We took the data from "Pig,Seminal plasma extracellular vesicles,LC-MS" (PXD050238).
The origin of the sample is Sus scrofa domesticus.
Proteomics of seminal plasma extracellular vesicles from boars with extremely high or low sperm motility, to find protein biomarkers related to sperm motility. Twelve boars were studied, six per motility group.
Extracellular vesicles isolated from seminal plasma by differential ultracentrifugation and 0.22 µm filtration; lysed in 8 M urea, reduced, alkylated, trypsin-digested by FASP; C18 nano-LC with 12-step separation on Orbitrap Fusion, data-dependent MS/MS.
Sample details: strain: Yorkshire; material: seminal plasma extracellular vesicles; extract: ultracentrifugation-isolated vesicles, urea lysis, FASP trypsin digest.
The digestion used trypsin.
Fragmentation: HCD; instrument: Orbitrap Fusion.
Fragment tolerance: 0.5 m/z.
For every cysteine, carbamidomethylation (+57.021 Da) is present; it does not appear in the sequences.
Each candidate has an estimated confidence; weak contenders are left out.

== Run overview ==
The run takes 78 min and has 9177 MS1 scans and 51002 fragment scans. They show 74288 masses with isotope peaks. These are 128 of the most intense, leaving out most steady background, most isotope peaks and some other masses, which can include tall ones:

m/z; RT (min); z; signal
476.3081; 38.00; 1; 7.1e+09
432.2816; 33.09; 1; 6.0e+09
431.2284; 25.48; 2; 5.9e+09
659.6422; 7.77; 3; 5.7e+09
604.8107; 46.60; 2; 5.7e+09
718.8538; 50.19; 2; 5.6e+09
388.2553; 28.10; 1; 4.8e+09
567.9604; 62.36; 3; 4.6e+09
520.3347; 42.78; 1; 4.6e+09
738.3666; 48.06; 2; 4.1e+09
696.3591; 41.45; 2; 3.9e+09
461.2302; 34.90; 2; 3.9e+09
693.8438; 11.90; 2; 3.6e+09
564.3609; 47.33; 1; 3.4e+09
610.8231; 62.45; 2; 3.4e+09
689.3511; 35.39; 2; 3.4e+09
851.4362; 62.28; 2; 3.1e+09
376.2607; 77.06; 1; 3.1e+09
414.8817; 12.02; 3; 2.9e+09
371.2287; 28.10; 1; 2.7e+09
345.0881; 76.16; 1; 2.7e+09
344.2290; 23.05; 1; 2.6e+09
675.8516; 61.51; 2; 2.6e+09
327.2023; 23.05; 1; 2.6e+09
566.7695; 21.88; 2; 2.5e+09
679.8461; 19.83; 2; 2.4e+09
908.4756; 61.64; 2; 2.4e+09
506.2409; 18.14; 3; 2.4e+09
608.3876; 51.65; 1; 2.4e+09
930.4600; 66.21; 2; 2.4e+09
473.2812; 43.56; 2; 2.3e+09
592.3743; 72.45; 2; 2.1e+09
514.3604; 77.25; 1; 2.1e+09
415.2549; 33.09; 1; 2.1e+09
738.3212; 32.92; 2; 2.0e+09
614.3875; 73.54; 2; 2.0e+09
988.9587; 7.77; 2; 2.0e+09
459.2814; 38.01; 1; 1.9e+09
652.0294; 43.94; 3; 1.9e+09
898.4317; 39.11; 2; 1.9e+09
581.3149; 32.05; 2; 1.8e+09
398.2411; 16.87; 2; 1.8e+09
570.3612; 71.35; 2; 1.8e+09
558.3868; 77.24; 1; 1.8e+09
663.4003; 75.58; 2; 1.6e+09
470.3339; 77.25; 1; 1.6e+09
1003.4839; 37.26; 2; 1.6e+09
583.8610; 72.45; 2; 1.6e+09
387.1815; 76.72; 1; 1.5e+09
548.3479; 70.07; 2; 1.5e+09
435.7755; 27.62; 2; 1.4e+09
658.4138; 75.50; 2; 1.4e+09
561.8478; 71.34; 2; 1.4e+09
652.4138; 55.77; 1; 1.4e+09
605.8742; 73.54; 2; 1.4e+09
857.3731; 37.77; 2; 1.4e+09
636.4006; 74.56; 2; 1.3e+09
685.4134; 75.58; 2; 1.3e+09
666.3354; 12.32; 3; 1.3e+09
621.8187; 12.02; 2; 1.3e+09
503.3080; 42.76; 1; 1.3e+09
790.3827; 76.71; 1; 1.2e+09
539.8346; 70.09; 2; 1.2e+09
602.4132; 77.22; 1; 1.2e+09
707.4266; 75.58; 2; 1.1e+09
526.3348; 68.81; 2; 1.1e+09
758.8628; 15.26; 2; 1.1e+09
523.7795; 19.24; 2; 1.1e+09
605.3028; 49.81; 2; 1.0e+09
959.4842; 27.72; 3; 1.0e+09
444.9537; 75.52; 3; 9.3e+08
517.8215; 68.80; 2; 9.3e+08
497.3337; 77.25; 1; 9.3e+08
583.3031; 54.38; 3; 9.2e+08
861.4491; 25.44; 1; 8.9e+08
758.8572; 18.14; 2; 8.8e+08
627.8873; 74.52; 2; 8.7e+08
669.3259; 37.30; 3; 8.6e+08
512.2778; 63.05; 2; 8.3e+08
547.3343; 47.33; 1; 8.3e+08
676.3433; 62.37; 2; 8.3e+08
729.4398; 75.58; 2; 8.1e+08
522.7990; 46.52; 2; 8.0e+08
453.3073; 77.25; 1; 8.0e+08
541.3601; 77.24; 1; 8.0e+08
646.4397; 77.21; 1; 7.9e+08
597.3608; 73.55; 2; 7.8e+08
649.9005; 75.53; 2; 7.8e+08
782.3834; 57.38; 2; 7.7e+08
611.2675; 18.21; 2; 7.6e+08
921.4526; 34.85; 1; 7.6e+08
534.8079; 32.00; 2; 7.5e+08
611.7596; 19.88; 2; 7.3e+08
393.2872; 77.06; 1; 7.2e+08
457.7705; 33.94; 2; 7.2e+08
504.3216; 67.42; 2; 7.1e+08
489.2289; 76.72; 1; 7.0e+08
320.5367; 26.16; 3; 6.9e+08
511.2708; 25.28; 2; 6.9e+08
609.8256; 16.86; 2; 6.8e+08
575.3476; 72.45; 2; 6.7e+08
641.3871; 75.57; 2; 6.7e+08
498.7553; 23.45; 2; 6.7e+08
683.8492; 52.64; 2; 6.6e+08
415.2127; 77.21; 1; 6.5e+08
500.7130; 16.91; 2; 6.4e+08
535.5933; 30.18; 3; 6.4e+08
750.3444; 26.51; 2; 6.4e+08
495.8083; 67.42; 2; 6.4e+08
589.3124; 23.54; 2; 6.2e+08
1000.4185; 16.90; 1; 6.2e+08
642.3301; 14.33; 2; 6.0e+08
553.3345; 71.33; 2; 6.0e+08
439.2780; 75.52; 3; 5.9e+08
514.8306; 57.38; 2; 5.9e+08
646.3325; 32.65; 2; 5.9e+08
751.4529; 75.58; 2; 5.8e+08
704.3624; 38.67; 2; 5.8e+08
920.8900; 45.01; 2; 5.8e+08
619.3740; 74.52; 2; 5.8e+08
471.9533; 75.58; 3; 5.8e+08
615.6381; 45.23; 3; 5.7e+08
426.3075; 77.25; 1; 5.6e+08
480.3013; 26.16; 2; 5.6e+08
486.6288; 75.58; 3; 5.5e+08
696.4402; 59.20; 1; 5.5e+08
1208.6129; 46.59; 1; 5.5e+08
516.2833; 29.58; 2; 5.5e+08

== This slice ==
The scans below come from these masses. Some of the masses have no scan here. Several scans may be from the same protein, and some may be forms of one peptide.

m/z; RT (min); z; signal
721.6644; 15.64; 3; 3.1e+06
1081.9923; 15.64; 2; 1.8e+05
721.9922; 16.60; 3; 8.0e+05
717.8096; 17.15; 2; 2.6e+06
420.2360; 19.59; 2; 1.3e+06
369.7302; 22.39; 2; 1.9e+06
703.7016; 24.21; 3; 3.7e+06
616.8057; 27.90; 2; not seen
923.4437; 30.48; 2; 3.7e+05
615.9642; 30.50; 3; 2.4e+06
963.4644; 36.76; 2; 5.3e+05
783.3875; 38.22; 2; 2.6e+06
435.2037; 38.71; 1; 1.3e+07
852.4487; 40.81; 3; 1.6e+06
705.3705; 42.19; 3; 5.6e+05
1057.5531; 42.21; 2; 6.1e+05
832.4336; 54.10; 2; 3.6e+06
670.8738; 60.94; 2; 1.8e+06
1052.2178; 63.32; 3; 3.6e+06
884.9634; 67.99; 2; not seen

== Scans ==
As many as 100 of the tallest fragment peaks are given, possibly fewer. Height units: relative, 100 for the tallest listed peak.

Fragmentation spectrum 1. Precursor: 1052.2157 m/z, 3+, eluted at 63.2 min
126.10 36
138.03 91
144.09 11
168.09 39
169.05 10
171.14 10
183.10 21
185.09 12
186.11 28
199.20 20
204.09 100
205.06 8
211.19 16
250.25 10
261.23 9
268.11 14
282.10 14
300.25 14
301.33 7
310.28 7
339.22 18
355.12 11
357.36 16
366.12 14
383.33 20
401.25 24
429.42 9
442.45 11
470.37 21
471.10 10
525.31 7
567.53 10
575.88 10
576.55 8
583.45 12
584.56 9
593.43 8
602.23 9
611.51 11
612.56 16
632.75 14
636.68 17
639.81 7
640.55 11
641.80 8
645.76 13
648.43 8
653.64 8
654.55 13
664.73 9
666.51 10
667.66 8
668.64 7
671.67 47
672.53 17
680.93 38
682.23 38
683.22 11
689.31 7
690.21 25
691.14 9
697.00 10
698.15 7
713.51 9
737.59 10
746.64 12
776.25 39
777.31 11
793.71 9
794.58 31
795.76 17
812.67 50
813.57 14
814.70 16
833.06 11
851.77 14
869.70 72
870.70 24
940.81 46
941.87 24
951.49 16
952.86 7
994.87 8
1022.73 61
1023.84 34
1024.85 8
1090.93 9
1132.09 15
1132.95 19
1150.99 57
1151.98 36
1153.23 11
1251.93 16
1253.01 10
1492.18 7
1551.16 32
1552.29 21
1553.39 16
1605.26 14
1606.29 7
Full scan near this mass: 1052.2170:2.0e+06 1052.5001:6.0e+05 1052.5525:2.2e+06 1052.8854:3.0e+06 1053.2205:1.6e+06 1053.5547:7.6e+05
Proposed sequence: GDSSQHTVPLPTSALLPSDTPIAPTPEQIGK 99%
Ions assigned:
869.70: y8
1022.73: b10
1150.99: y11
812.67: b8
671.67: y6
940.81: y9
776.25: y15^2+
1151.98: y11 iso1
1023.84: b10 iso1
1551.16: y15
690.21: b14^2+
941.87: y9 iso1
870.70: y8 iso1
1552.29: y15 iso1
1132.95: y11-H2O
672.53: y6 iso1
612.56: b6
357.36: b7^2+
1251.93: y12
851.77: b17^2+ or y8-H2O
813.57: b8 iso1
654.55: b13^2+ or y6-NH3
746.64: b15^2+
737.59: b15-H2O^2+
471.10: y9^2+
1253.01: y12 iso1
713.51: b7
653.64: y6-H2O
952.86: b19^2+

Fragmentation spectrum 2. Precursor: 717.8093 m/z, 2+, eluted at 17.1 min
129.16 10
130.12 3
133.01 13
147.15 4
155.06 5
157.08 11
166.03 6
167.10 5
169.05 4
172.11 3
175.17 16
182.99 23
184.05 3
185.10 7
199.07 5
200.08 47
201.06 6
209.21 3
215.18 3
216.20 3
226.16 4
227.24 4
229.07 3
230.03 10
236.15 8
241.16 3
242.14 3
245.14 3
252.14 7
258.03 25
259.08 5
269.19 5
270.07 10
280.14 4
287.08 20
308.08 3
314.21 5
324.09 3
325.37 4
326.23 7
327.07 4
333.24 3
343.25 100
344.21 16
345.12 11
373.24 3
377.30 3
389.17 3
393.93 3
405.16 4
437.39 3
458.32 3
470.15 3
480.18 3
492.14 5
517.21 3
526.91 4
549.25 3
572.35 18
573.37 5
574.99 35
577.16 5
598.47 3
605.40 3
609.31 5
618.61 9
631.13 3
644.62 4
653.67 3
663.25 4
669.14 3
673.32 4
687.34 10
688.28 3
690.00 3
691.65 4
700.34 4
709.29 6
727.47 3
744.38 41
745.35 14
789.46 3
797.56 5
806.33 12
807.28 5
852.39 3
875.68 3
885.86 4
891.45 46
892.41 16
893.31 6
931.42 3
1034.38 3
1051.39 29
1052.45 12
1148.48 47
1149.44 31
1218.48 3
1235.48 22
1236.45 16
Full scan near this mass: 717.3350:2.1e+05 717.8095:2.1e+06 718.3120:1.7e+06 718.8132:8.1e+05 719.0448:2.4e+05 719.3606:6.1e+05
Proposed sequence: AQSPCFGDNDPAR 99%
Ions assigned:
343.25: y3
200.08: b2
1148.48: y10
891.45: y8
744.38: y7
574.99: y10^2+
1149.44: y10 iso1
1051.39: y9
182.99: b2-NH3
1235.48: y11
287.08: b3
572.35: y5
892.41: y8 iso1
1236.45: y11 iso1
175.17: y1
745.35: y7 iso1
1052.45: y9 iso1
157.08: y1-H2O
687.34: y6
270.07: b3-NH3
618.61: y11^2+
326.23: y3-NH3
573.37: y5 iso1
269.19: b3-H2O
673.32: b6-H2O
458.32: y4
1218.48: y11-NH3
1034.38: y9-NH3
688.28: y6 iso1
172.11: a2

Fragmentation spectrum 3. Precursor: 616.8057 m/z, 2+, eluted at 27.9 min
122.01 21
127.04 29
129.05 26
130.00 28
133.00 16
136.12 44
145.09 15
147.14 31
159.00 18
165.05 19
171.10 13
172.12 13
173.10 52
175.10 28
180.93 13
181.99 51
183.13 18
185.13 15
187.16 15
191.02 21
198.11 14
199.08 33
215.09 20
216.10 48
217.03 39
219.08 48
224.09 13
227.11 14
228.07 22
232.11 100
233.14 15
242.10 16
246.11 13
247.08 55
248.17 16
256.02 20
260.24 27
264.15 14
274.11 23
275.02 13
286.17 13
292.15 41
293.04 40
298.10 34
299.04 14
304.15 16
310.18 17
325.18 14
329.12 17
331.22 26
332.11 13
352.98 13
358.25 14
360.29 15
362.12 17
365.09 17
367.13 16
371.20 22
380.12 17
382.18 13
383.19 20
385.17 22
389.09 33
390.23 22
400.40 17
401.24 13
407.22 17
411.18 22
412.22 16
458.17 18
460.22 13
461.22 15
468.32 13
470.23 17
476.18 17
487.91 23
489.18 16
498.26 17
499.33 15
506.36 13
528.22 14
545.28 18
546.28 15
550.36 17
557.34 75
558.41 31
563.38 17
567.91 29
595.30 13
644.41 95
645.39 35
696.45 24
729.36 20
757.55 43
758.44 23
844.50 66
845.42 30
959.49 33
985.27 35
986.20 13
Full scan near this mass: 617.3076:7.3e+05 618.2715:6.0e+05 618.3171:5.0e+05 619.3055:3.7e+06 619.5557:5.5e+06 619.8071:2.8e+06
Proposed sequence: GDTDSLSPEALK 99%
Ions assigned:
644.41: y6
557.34: y5
844.50: y8
173.10: b2
757.55: y7
645.39: y6 iso1
959.49: y9
389.09: b4
147.14: y1
558.41: y5 iso1
845.42: y8 iso1
260.24: y2
331.22: y3
274.11: b3
758.44: y7 iso1
371.20: b4-H2O
256.02: b3-H2O
458.17: b5-H2O
476.18: b5
145.09: a2
460.22: y4
246.11: a3

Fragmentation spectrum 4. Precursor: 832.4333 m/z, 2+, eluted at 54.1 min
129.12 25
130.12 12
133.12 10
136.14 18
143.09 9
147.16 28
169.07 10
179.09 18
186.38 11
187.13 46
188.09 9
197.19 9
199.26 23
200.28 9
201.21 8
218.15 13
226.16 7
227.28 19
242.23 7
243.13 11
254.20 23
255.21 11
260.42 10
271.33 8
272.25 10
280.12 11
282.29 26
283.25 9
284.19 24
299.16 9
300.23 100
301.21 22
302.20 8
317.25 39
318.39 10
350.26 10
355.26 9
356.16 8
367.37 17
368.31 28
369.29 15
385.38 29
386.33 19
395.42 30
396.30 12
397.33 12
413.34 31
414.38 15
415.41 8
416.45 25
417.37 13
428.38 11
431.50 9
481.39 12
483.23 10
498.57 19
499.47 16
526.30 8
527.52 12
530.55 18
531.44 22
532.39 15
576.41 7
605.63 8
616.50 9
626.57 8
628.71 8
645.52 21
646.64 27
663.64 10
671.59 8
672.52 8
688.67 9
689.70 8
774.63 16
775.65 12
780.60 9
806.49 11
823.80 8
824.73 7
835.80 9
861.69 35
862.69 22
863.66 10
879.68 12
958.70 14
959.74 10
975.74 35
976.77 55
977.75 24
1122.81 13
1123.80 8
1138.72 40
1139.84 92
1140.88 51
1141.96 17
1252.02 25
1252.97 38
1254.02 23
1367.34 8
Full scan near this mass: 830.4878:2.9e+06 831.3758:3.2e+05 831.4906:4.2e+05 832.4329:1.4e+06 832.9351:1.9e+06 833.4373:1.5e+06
Proposed sequence: EGLLLYNSENN[+0.9840]VGLK 50% / EGLLLYNSEN[+0.9840]NVGLK 45%
Ions assigned (first sequence):
300.23: b3
187.13: b2
1138.72: y10
317.25: y3
975.74: y9
861.69: y8
413.34: b4
395.42: b4-H2O
385.38: a4
147.16: y1
282.29: b3-H2O
416.45: y4
531.44: y5
862.69: y8 iso1
645.52: y6
136.14: immonium Y
774.63: y7
169.07: b2-H2O
260.42: y2
272.25: a3
431.50: y8^2+
526.30: b5
823.80: prec-H2O^2+
671.59: b6-H2O
626.57: y11^2+
242.23: y2-H2O

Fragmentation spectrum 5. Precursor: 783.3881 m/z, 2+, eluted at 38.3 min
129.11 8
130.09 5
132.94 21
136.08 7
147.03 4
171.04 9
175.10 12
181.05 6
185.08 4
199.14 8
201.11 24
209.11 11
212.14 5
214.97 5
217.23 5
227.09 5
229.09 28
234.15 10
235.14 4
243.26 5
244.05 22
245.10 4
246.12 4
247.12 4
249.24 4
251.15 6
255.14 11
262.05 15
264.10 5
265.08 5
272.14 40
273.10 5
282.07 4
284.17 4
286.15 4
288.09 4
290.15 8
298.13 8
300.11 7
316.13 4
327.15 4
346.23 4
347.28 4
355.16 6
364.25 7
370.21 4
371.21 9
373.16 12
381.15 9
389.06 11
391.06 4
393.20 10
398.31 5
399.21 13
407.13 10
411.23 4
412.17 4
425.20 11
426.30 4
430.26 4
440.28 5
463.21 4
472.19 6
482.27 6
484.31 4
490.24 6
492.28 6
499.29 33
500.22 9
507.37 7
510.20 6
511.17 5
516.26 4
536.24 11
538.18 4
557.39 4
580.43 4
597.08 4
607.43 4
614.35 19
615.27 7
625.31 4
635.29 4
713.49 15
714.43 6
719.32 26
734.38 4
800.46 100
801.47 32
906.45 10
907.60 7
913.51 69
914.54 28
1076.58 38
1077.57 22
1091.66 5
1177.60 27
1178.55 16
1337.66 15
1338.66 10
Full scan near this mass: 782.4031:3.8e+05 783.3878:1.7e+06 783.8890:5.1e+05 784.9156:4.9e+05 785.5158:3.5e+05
Proposed sequence: VECTYISVDQVPR 99%
Ions assigned:
800.46: y7
913.51: y8
272.14: y2
1076.58: y9
499.29: y4
801.47: y7 iso1
914.54: y8 iso1
229.09: b2
1177.60: y10
201.11: a2
1077.57: y9 iso1
614.35: y5
1178.55: y10 iso1
1337.66: y11
713.49: y6
175.10: y1
255.14: y2-NH3
389.06: b3
1338.66: y11 iso1
371.21: y3
500.22: y4 iso1
136.08: immonium Y
615.27: y5 iso1
472.19: b4-H2O
714.43: y6 iso1
490.24: b4
482.27: y4-NH3
625.31: a5
635.29: b5-H2O

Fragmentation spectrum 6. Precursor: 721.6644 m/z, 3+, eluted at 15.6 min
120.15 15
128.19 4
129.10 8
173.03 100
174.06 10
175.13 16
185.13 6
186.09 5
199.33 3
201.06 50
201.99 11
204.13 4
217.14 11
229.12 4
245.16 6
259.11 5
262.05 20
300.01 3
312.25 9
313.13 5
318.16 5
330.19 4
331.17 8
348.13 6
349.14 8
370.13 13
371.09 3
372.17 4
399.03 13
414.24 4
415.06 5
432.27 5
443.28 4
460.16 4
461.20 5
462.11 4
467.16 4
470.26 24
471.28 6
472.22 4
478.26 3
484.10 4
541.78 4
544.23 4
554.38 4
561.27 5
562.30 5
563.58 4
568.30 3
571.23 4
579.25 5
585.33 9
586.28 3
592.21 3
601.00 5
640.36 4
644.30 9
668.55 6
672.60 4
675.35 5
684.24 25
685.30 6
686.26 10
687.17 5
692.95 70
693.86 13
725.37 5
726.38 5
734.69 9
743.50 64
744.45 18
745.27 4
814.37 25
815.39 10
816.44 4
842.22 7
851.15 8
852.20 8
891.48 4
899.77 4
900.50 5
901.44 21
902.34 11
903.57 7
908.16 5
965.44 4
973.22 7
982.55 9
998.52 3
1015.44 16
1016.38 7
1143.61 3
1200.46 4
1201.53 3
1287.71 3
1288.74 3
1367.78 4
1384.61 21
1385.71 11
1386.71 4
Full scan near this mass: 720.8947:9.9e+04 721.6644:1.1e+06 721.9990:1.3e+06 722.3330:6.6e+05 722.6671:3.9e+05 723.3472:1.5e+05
Proposed sequence: TVFNSETPSGQNSAGTDASHR 99%
Ions assigned:
173.03: a2
692.95: y14^2+
743.50: y15^2+
201.06: b2
814.37: y8
470.26: y4
901.44: y9
1384.61: y14
1015.44: y10
175.13: y1
120.15: immonium F
1385.71: y14 iso1
902.34: y9 iso1
815.39: y8 iso1
686.26: y6
585.33: y5
312.25: y2
644.30: y13^2+
851.15: y17^2+
1016.38: y10 iso1
471.28: y4 iso1
348.13: b3
687.17: y6 iso1
675.35: b13^2+
725.37: y7-H2O
372.17: y7^2+
330.19: b3-H2O
1200.46: y12
586.28: y5 iso1
1201.53: y12 iso1
1143.61: y11
1288.74: y13 iso1
1287.71: y13

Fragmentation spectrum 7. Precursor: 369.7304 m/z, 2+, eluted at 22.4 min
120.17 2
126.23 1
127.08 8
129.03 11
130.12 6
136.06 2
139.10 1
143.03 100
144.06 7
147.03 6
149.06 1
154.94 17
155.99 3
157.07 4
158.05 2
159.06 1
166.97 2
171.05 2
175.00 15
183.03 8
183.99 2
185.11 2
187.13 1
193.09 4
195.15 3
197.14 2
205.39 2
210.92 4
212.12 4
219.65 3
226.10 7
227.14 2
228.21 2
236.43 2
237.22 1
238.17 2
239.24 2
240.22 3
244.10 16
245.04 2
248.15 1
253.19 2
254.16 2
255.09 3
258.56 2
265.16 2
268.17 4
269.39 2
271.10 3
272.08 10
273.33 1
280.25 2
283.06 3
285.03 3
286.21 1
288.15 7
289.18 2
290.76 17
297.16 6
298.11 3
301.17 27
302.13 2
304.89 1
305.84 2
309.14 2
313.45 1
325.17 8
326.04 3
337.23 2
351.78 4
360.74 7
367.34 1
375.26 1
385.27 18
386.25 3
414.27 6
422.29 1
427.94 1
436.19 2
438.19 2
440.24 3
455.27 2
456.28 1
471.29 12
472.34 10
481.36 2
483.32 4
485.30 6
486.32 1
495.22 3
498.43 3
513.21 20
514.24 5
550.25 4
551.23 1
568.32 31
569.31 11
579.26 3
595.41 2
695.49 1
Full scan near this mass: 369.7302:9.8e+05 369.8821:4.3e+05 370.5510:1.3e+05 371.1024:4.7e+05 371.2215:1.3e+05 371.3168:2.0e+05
Proposed sequence: GLPGIPGK 25% / GIPGIPGK 25%
Ions assigned (first sequence):
143.03: a2
568.32: y6
301.17: y3
471.29: y5
129.03: y1-H2O
569.31: y6 iso1
325.17: b4
147.03: y1
414.27: y4
268.17: b3
240.22: a3
171.05: b2
438.19: b5

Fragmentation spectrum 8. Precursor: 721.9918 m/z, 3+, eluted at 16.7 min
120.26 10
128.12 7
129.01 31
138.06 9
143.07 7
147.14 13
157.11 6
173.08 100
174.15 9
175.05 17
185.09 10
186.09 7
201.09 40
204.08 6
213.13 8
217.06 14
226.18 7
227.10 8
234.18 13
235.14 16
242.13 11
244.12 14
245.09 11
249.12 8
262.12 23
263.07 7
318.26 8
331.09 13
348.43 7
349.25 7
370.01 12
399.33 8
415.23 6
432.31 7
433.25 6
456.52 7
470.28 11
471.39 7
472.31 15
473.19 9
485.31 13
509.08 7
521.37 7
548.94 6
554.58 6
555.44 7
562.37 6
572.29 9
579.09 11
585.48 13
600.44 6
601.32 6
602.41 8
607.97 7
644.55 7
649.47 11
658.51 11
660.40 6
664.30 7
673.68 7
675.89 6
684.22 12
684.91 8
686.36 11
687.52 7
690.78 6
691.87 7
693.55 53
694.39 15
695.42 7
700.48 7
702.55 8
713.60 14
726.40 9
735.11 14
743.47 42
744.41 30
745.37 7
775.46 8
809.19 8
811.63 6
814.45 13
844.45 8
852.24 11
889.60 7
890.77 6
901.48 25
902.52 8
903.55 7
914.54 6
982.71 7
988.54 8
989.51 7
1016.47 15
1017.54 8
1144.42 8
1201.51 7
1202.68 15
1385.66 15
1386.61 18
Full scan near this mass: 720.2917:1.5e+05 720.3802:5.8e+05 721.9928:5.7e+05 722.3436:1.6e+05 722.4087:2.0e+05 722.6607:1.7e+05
Against scan 6, the neutral mass is about 0.98 Da heavier. Recurring here: scan 6's b2, y1, y4, y5, y6, y8 and y9.
Proposed sequence: TVFNSETPSGQN[+0.9840]SAGTDASHR 95%
Ions assigned:
173.08: a2
693.55: y14^2+
743.47: y7
201.09: b2
901.48: y9
175.05: y1
1385.66: y14
1016.47: y10
735.11: y15-H2O^2+
814.45: y8
585.48: y5
686.36: y6
470.28: y4
852.24: y17^2+
120.26: immonium F
726.40: y7-NH3
702.55: b14-H2O^2+
1144.42: y11
399.33: y3
902.52: y9 iso1
1017.54: y10 iso1
982.71: y19^2+
521.37: a5
1201.51: y12
675.89: b13^2+
660.40: b6-H2O

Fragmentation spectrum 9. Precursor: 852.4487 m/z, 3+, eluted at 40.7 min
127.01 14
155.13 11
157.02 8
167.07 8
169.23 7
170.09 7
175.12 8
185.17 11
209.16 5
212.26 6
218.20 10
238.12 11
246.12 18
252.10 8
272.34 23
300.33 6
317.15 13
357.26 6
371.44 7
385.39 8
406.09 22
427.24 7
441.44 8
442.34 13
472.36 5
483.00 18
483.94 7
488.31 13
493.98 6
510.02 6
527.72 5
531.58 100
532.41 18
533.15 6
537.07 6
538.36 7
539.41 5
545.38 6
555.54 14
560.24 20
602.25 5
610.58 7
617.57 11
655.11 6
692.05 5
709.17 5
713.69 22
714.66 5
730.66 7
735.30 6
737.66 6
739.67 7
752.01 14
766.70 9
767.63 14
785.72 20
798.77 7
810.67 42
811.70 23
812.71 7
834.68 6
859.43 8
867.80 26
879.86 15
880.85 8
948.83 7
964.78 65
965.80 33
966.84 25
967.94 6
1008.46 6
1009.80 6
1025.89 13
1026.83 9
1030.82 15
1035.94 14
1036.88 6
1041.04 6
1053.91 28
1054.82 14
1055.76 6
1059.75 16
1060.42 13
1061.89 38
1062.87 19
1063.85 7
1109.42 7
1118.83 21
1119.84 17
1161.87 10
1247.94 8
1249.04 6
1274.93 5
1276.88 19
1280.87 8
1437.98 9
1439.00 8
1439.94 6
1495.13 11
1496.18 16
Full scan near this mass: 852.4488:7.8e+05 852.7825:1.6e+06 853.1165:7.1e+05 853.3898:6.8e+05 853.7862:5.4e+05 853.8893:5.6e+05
Proposed sequence: VADRLPNLSSPSAEGPPGPPSGTVPR 99%
Ions assigned:
531.58: y11^2+
964.78: y10
810.67: y8
1061.89: y11
965.80: y10 iso1
1053.91: b10
867.80: y9
811.70: y8 iso1
272.34: y2
713.69: y7
406.09: y8^2+
1118.83: y12
560.24: y12^2+
1062.87: y11 iso1
483.00: y10^2+
1119.84: y12 iso1
879.86: b8
555.54: b5
1054.82: b10 iso1
1025.89: a10
1495.13: b15
766.70: b7
1437.98: b14
1247.94: y13
1439.00: b14 iso1
880.85: b8 iso1
371.44: y3
948.83: b9-H2O
655.11: b13^2+
1249.04: y13 iso1
714.66: y7 iso1

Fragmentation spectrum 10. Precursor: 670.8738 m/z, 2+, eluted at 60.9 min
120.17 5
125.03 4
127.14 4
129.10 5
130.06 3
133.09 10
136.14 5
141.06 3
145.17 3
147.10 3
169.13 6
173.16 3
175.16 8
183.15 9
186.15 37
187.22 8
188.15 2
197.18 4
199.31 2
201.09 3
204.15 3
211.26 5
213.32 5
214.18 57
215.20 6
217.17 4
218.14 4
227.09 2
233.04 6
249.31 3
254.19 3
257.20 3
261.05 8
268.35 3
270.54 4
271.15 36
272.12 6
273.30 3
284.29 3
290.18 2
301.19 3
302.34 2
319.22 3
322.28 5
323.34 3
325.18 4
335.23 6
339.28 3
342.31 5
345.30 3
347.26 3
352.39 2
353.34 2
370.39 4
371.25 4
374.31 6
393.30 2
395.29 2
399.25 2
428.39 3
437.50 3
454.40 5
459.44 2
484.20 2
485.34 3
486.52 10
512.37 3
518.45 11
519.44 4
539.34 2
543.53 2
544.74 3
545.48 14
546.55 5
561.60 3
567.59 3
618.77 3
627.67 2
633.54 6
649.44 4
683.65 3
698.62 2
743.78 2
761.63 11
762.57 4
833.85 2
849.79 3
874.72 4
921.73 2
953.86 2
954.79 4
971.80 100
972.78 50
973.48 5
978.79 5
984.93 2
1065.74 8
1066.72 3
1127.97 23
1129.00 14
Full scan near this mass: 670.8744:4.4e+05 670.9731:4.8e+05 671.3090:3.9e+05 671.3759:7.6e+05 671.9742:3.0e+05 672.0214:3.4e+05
Proposed sequence: NVGVPLQDLMVR 99%
Ions assigned:
971.80: y8
214.18: b2
972.78: y8 iso1
186.15: a2
271.15: b3
1127.97: y10
1129.00: y10 iso1
761.63: y6
518.45: y4
486.52: y8^2+
175.16: y1
633.54: y5
342.31: a4
197.18: b2-NH3
762.57: y6 iso1
519.44: y4 iso1
874.72: y7
370.39: b4
254.19: b3-NH3
352.39: b4-H2O

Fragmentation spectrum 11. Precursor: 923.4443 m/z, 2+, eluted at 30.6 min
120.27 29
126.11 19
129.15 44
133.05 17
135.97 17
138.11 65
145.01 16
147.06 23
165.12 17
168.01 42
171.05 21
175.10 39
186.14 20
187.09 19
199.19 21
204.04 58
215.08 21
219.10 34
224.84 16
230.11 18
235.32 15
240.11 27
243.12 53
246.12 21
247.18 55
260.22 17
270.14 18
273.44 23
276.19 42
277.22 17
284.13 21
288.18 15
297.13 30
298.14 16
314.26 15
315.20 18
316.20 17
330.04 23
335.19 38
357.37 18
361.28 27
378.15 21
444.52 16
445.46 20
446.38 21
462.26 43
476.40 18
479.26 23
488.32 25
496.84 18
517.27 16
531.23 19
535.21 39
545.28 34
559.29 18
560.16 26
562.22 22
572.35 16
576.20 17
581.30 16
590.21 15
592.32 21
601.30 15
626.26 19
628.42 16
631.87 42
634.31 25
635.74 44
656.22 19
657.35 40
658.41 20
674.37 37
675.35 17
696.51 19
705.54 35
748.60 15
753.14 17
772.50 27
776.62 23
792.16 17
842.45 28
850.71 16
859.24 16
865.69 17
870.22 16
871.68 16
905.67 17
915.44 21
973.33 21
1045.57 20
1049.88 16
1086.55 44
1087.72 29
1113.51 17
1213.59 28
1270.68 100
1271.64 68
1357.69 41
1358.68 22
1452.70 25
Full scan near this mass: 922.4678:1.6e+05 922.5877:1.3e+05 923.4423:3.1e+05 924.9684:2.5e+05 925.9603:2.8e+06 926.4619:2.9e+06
Proposed sequence: FVNQSPSPFHAVAECR 99%
Ions assigned:
1270.68: y11
1271.64: y11 iso1
247.18: b2
635.74: y11^2+
1086.55: y9
1357.69: y12
535.21: y4
175.10: y1
335.19: y2
705.54: y6
219.10: a2
1087.72: y9 iso1
842.45: y7
361.28: b3
634.31: y5
1358.68: y12 iso1
559.29: b5-NH3
576.20: b5
517.27: y4-H2O

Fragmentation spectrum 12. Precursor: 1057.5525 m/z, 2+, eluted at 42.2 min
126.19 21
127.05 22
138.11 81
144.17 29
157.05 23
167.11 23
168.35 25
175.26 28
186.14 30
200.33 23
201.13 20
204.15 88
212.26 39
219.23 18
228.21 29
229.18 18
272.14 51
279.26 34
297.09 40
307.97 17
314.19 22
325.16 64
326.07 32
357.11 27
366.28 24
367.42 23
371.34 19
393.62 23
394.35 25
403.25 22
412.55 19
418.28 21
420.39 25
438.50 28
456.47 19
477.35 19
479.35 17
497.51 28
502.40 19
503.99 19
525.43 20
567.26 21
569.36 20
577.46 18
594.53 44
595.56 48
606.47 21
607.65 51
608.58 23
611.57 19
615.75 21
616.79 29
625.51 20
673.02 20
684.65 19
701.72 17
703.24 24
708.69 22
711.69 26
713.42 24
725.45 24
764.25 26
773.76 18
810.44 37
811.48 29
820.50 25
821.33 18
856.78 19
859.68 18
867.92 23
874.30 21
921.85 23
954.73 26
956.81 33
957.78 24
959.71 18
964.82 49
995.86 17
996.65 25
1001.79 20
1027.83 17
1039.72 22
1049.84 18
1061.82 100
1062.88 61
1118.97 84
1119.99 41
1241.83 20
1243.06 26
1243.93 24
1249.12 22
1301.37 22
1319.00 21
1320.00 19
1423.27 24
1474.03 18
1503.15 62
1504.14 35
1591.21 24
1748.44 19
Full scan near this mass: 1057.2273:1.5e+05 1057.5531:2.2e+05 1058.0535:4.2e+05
Against scan 9, the neutral mass is about 441.23 Da lighter. The peaks in common include that scan's y2, y3, y7, y8, y10, y11 and y12. Shifted by that mass: that scan's b7 to 325.16 (b3 here), b8 to 438.50 (b4 here), b14 to 996.65 (b10 here).
Proposed sequence: LPNLSSPSAEGPPGPPSGTVPR 99%
Ions assigned:
1061.82: y11
1118.97: y12
325.16: b3
1503.15: y16
1062.88: y11 iso1
272.14: y2
964.82: y10
595.56: b6-NH3
594.53: b6-H2O
1119.99: y12 iso1
810.44: y8
1504.14: y16 iso1
616.79: y6
438.50: b4
497.51: a5
175.26: y1
996.65: b10
420.39: b4-H2O
713.42: y7
867.92: y9 or b9
1319.00: y14
525.43: b5
371.34: y3
1320.00: y14 iso1

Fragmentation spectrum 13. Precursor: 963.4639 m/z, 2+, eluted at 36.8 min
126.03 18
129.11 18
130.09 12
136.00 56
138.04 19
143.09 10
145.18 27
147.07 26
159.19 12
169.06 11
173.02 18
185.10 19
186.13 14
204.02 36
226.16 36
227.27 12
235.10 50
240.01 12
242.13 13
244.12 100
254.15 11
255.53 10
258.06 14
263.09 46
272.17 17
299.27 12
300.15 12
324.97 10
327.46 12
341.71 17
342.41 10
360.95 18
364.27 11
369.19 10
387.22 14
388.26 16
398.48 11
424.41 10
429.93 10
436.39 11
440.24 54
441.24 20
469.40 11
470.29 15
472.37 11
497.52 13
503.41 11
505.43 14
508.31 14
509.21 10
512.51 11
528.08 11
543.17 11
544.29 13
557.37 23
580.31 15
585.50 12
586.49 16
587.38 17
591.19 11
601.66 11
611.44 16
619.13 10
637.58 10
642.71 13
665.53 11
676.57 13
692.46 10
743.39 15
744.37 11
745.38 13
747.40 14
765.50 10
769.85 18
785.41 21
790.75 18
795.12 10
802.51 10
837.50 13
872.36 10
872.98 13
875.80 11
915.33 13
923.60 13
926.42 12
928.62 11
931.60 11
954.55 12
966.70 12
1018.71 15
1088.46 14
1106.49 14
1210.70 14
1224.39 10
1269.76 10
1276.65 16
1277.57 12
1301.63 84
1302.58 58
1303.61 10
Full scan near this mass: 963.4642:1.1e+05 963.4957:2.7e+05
Proposed sequence: YVTANTDTEEQSFPVPK 99%
Ions assigned:
244.12: y2
440.24: y4
235.10: a2
263.09: b2
226.16: y2-H2O
147.07: y1
785.41: y7-NH3
441.24: y4 iso1
129.11: y1-H2O
587.38: y5
1276.65: y11
1106.49: b10-H2O
1277.57: y11 iso1
954.55: prec-H2O^2+
364.27: b3
931.60: y8
802.51: y7

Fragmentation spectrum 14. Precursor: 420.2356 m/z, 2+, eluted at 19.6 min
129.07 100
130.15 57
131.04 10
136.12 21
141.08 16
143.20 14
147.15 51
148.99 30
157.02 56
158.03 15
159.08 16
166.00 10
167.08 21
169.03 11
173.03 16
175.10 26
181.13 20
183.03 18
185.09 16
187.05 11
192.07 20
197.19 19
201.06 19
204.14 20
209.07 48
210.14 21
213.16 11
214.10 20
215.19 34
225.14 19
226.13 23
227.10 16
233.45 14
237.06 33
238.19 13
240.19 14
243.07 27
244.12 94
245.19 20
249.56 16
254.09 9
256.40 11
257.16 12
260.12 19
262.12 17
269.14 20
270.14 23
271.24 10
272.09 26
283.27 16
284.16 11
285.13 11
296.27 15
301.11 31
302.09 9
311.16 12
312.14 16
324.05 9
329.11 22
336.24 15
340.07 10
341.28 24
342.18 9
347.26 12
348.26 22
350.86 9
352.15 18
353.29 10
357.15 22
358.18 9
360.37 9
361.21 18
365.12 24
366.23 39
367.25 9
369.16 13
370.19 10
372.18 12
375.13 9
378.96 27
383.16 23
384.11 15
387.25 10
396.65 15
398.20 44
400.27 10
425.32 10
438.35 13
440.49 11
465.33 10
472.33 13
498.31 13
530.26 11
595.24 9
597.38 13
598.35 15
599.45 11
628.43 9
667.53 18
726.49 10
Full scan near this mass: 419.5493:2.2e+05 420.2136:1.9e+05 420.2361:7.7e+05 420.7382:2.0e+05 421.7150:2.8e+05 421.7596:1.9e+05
Proposed sequence: unknown

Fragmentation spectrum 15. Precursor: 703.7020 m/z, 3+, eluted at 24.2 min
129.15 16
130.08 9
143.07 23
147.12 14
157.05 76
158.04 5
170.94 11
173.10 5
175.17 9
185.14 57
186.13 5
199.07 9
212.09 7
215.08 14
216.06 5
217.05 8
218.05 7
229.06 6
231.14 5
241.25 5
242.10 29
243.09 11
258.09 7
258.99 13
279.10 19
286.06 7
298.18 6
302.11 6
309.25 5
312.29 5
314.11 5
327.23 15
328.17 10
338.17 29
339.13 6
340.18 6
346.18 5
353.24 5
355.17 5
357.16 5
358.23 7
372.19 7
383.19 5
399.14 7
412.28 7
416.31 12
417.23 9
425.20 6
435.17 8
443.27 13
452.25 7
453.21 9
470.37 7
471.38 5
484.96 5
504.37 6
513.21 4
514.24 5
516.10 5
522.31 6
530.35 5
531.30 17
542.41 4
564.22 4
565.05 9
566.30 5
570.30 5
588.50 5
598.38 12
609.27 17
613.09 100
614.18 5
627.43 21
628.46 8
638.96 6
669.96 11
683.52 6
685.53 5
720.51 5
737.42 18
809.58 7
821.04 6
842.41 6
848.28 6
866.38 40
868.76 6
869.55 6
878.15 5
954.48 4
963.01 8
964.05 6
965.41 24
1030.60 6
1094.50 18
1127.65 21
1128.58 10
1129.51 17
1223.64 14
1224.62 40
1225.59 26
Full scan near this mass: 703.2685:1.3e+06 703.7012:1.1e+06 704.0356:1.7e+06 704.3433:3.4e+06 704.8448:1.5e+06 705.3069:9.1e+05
Proposed sequence: ALGIDTEANPPSTSKPNPTAK 99%
Ions assigned:
613.09: y12^2+
157.05: a2
185.14: b2
1224.62: y12
242.10: b3
1225.59: y12 iso1
627.43: y6
1127.65: y11
737.42: y7-H2O
609.27: y6-H2O
531.30: b11-H2O^2+
129.15: y1-H2O
327.23: a4
147.12: y1
443.27: b9^2+
416.31: y4
669.96: y13^2+
1128.58: y11 iso1
963.01: y19^2+
628.46: y6 iso1
470.37: b5
452.25: b5-H2O
842.41: y8
1030.60: y10
355.17: b4
530.35: y5

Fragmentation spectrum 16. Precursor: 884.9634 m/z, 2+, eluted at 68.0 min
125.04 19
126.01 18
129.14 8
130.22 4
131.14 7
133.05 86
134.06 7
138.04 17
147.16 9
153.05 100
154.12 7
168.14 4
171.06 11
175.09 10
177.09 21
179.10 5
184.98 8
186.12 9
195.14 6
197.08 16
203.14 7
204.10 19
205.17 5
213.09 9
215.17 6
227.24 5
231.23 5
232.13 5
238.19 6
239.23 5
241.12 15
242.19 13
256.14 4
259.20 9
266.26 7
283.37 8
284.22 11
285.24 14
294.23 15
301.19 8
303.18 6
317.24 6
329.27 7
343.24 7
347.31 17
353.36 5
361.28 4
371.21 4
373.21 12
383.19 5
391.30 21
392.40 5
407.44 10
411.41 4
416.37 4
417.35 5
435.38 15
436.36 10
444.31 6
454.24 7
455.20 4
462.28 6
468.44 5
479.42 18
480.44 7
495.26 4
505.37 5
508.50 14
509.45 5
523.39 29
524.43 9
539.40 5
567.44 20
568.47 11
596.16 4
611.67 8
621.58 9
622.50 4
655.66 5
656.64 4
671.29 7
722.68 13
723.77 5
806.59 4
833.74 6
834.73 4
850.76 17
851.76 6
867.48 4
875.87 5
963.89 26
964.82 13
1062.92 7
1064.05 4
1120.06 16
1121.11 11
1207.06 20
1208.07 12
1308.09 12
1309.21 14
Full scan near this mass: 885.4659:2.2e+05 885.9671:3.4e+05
Proposed sequence: ETACTSGVLQTLTLFK 99%
Ions assigned:
963.89: y8
1207.06: y11
850.76: y7
1120.06: y10
294.23: y2
508.50: y4
964.82: y8 iso1
722.68: y6
1208.07: y11 iso1
1308.09: y12
1121.11: y10 iso1
284.22: b3-H2O
407.44: y3
147.16: y1
621.58: y5
1062.92: y9
833.74: y7-NH3
851.76: y7 iso1
462.28: b4
444.31: b4-H2O
723.77: y6 iso1
231.23: b2
509.45: y4 iso1
834.73: y7-NH3 iso1
1064.05: y9 iso1
806.59: b8

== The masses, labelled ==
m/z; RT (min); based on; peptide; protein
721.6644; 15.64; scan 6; TVFNSETPSGQNSAGTDASHR; Target of myb1 membrane trafficking protein (A0A4X1TBM6)
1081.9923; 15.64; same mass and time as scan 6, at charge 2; TVFNSETPSGQNSAGTDASHR; Target of myb1 membrane trafficking protein (A0A4X1TBM6)
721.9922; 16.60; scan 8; TVFNSETPSGQN[+0.9840]SAGTDASHR; Target of myb1 membrane trafficking protein (A0A4X1TBM6)
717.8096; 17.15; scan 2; AQSPCFGDNDPAR; SCRN1
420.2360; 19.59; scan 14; no label; -
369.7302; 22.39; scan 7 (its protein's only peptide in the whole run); GLPGIPGK (only a guess); Collagen alpha-6(IV) chain isoform 3 (A0A480QW40), if the peptide is right (rests on one peptide)
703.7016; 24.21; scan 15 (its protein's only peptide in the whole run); ALGIDTEANPPSTSKPNPTAK; Uncharacterized protein (A0A8D0PZV7) (rests on one peptide)
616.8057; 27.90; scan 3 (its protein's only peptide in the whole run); GDTDSLSPEALK; Arpin (A0A4X1U1H5) (rests on one peptide)
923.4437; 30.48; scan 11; FVNQSPSPFHAVAECR; DNPEP
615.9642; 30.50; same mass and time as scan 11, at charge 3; FVNQSPSPFHAVAECR; DNPEP
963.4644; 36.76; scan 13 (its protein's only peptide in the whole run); YVTANTDTEEQSFPVPK; Regulator of microtubule dynamics protein 2 (A0A8D1TS25) (rests on one peptide)
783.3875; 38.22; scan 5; VECTYISVDQVPR; SCRN1
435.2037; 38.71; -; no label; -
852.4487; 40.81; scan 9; VADRLPNLSSPSAEGPPGPPSGTVPR; Target of myb1 membrane trafficking protein (A0A4X1TBM6)
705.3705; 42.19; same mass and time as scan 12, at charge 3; LPNLSSPSAEGPPGPPSGTVPR; Target of myb1 membrane trafficking protein (A0A4X1TBM6)
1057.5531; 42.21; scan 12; LPNLSSPSAEGPPGPPSGTVPR; Target of myb1 membrane trafficking protein (A0A4X1TBM6)
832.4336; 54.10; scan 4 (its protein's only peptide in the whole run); EGLLLYNSENN[+0.9840]VGLK (site uncertain); TSPAN9 (rests on one peptide)
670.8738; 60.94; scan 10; NVGVPLQDLMVR; DNPEP
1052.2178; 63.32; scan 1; GDSSQHTVPLPTSALLPSDTPIAPTPEQIGK; Target of myb1 membrane trafficking protein (A0A4X1TBM6)
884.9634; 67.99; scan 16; ETACTSGVLQTLTLFK; DNPEP

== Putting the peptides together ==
- Scans 1, 6, 8, 9 and 12: 4 peptides of Target of myb1 membrane trafficking protein (A0A4X1TBM6). These scans cover residues 169-220 and 472-497 of its 511 residues.
- Scans 2 and 5: 2 peptides of Secernin 1 (SCRN1, A0A8W4F7S3). These scans cover residues 66-78 and 334-346 of its 428 residues.
- Scans 10, 11 and 16: 3 peptides of Aspartyl aminopeptidase (DNPEP, A0A8D2C657). These scans cover residues 20-35, 463-474 and 510-525 of its 541 residues.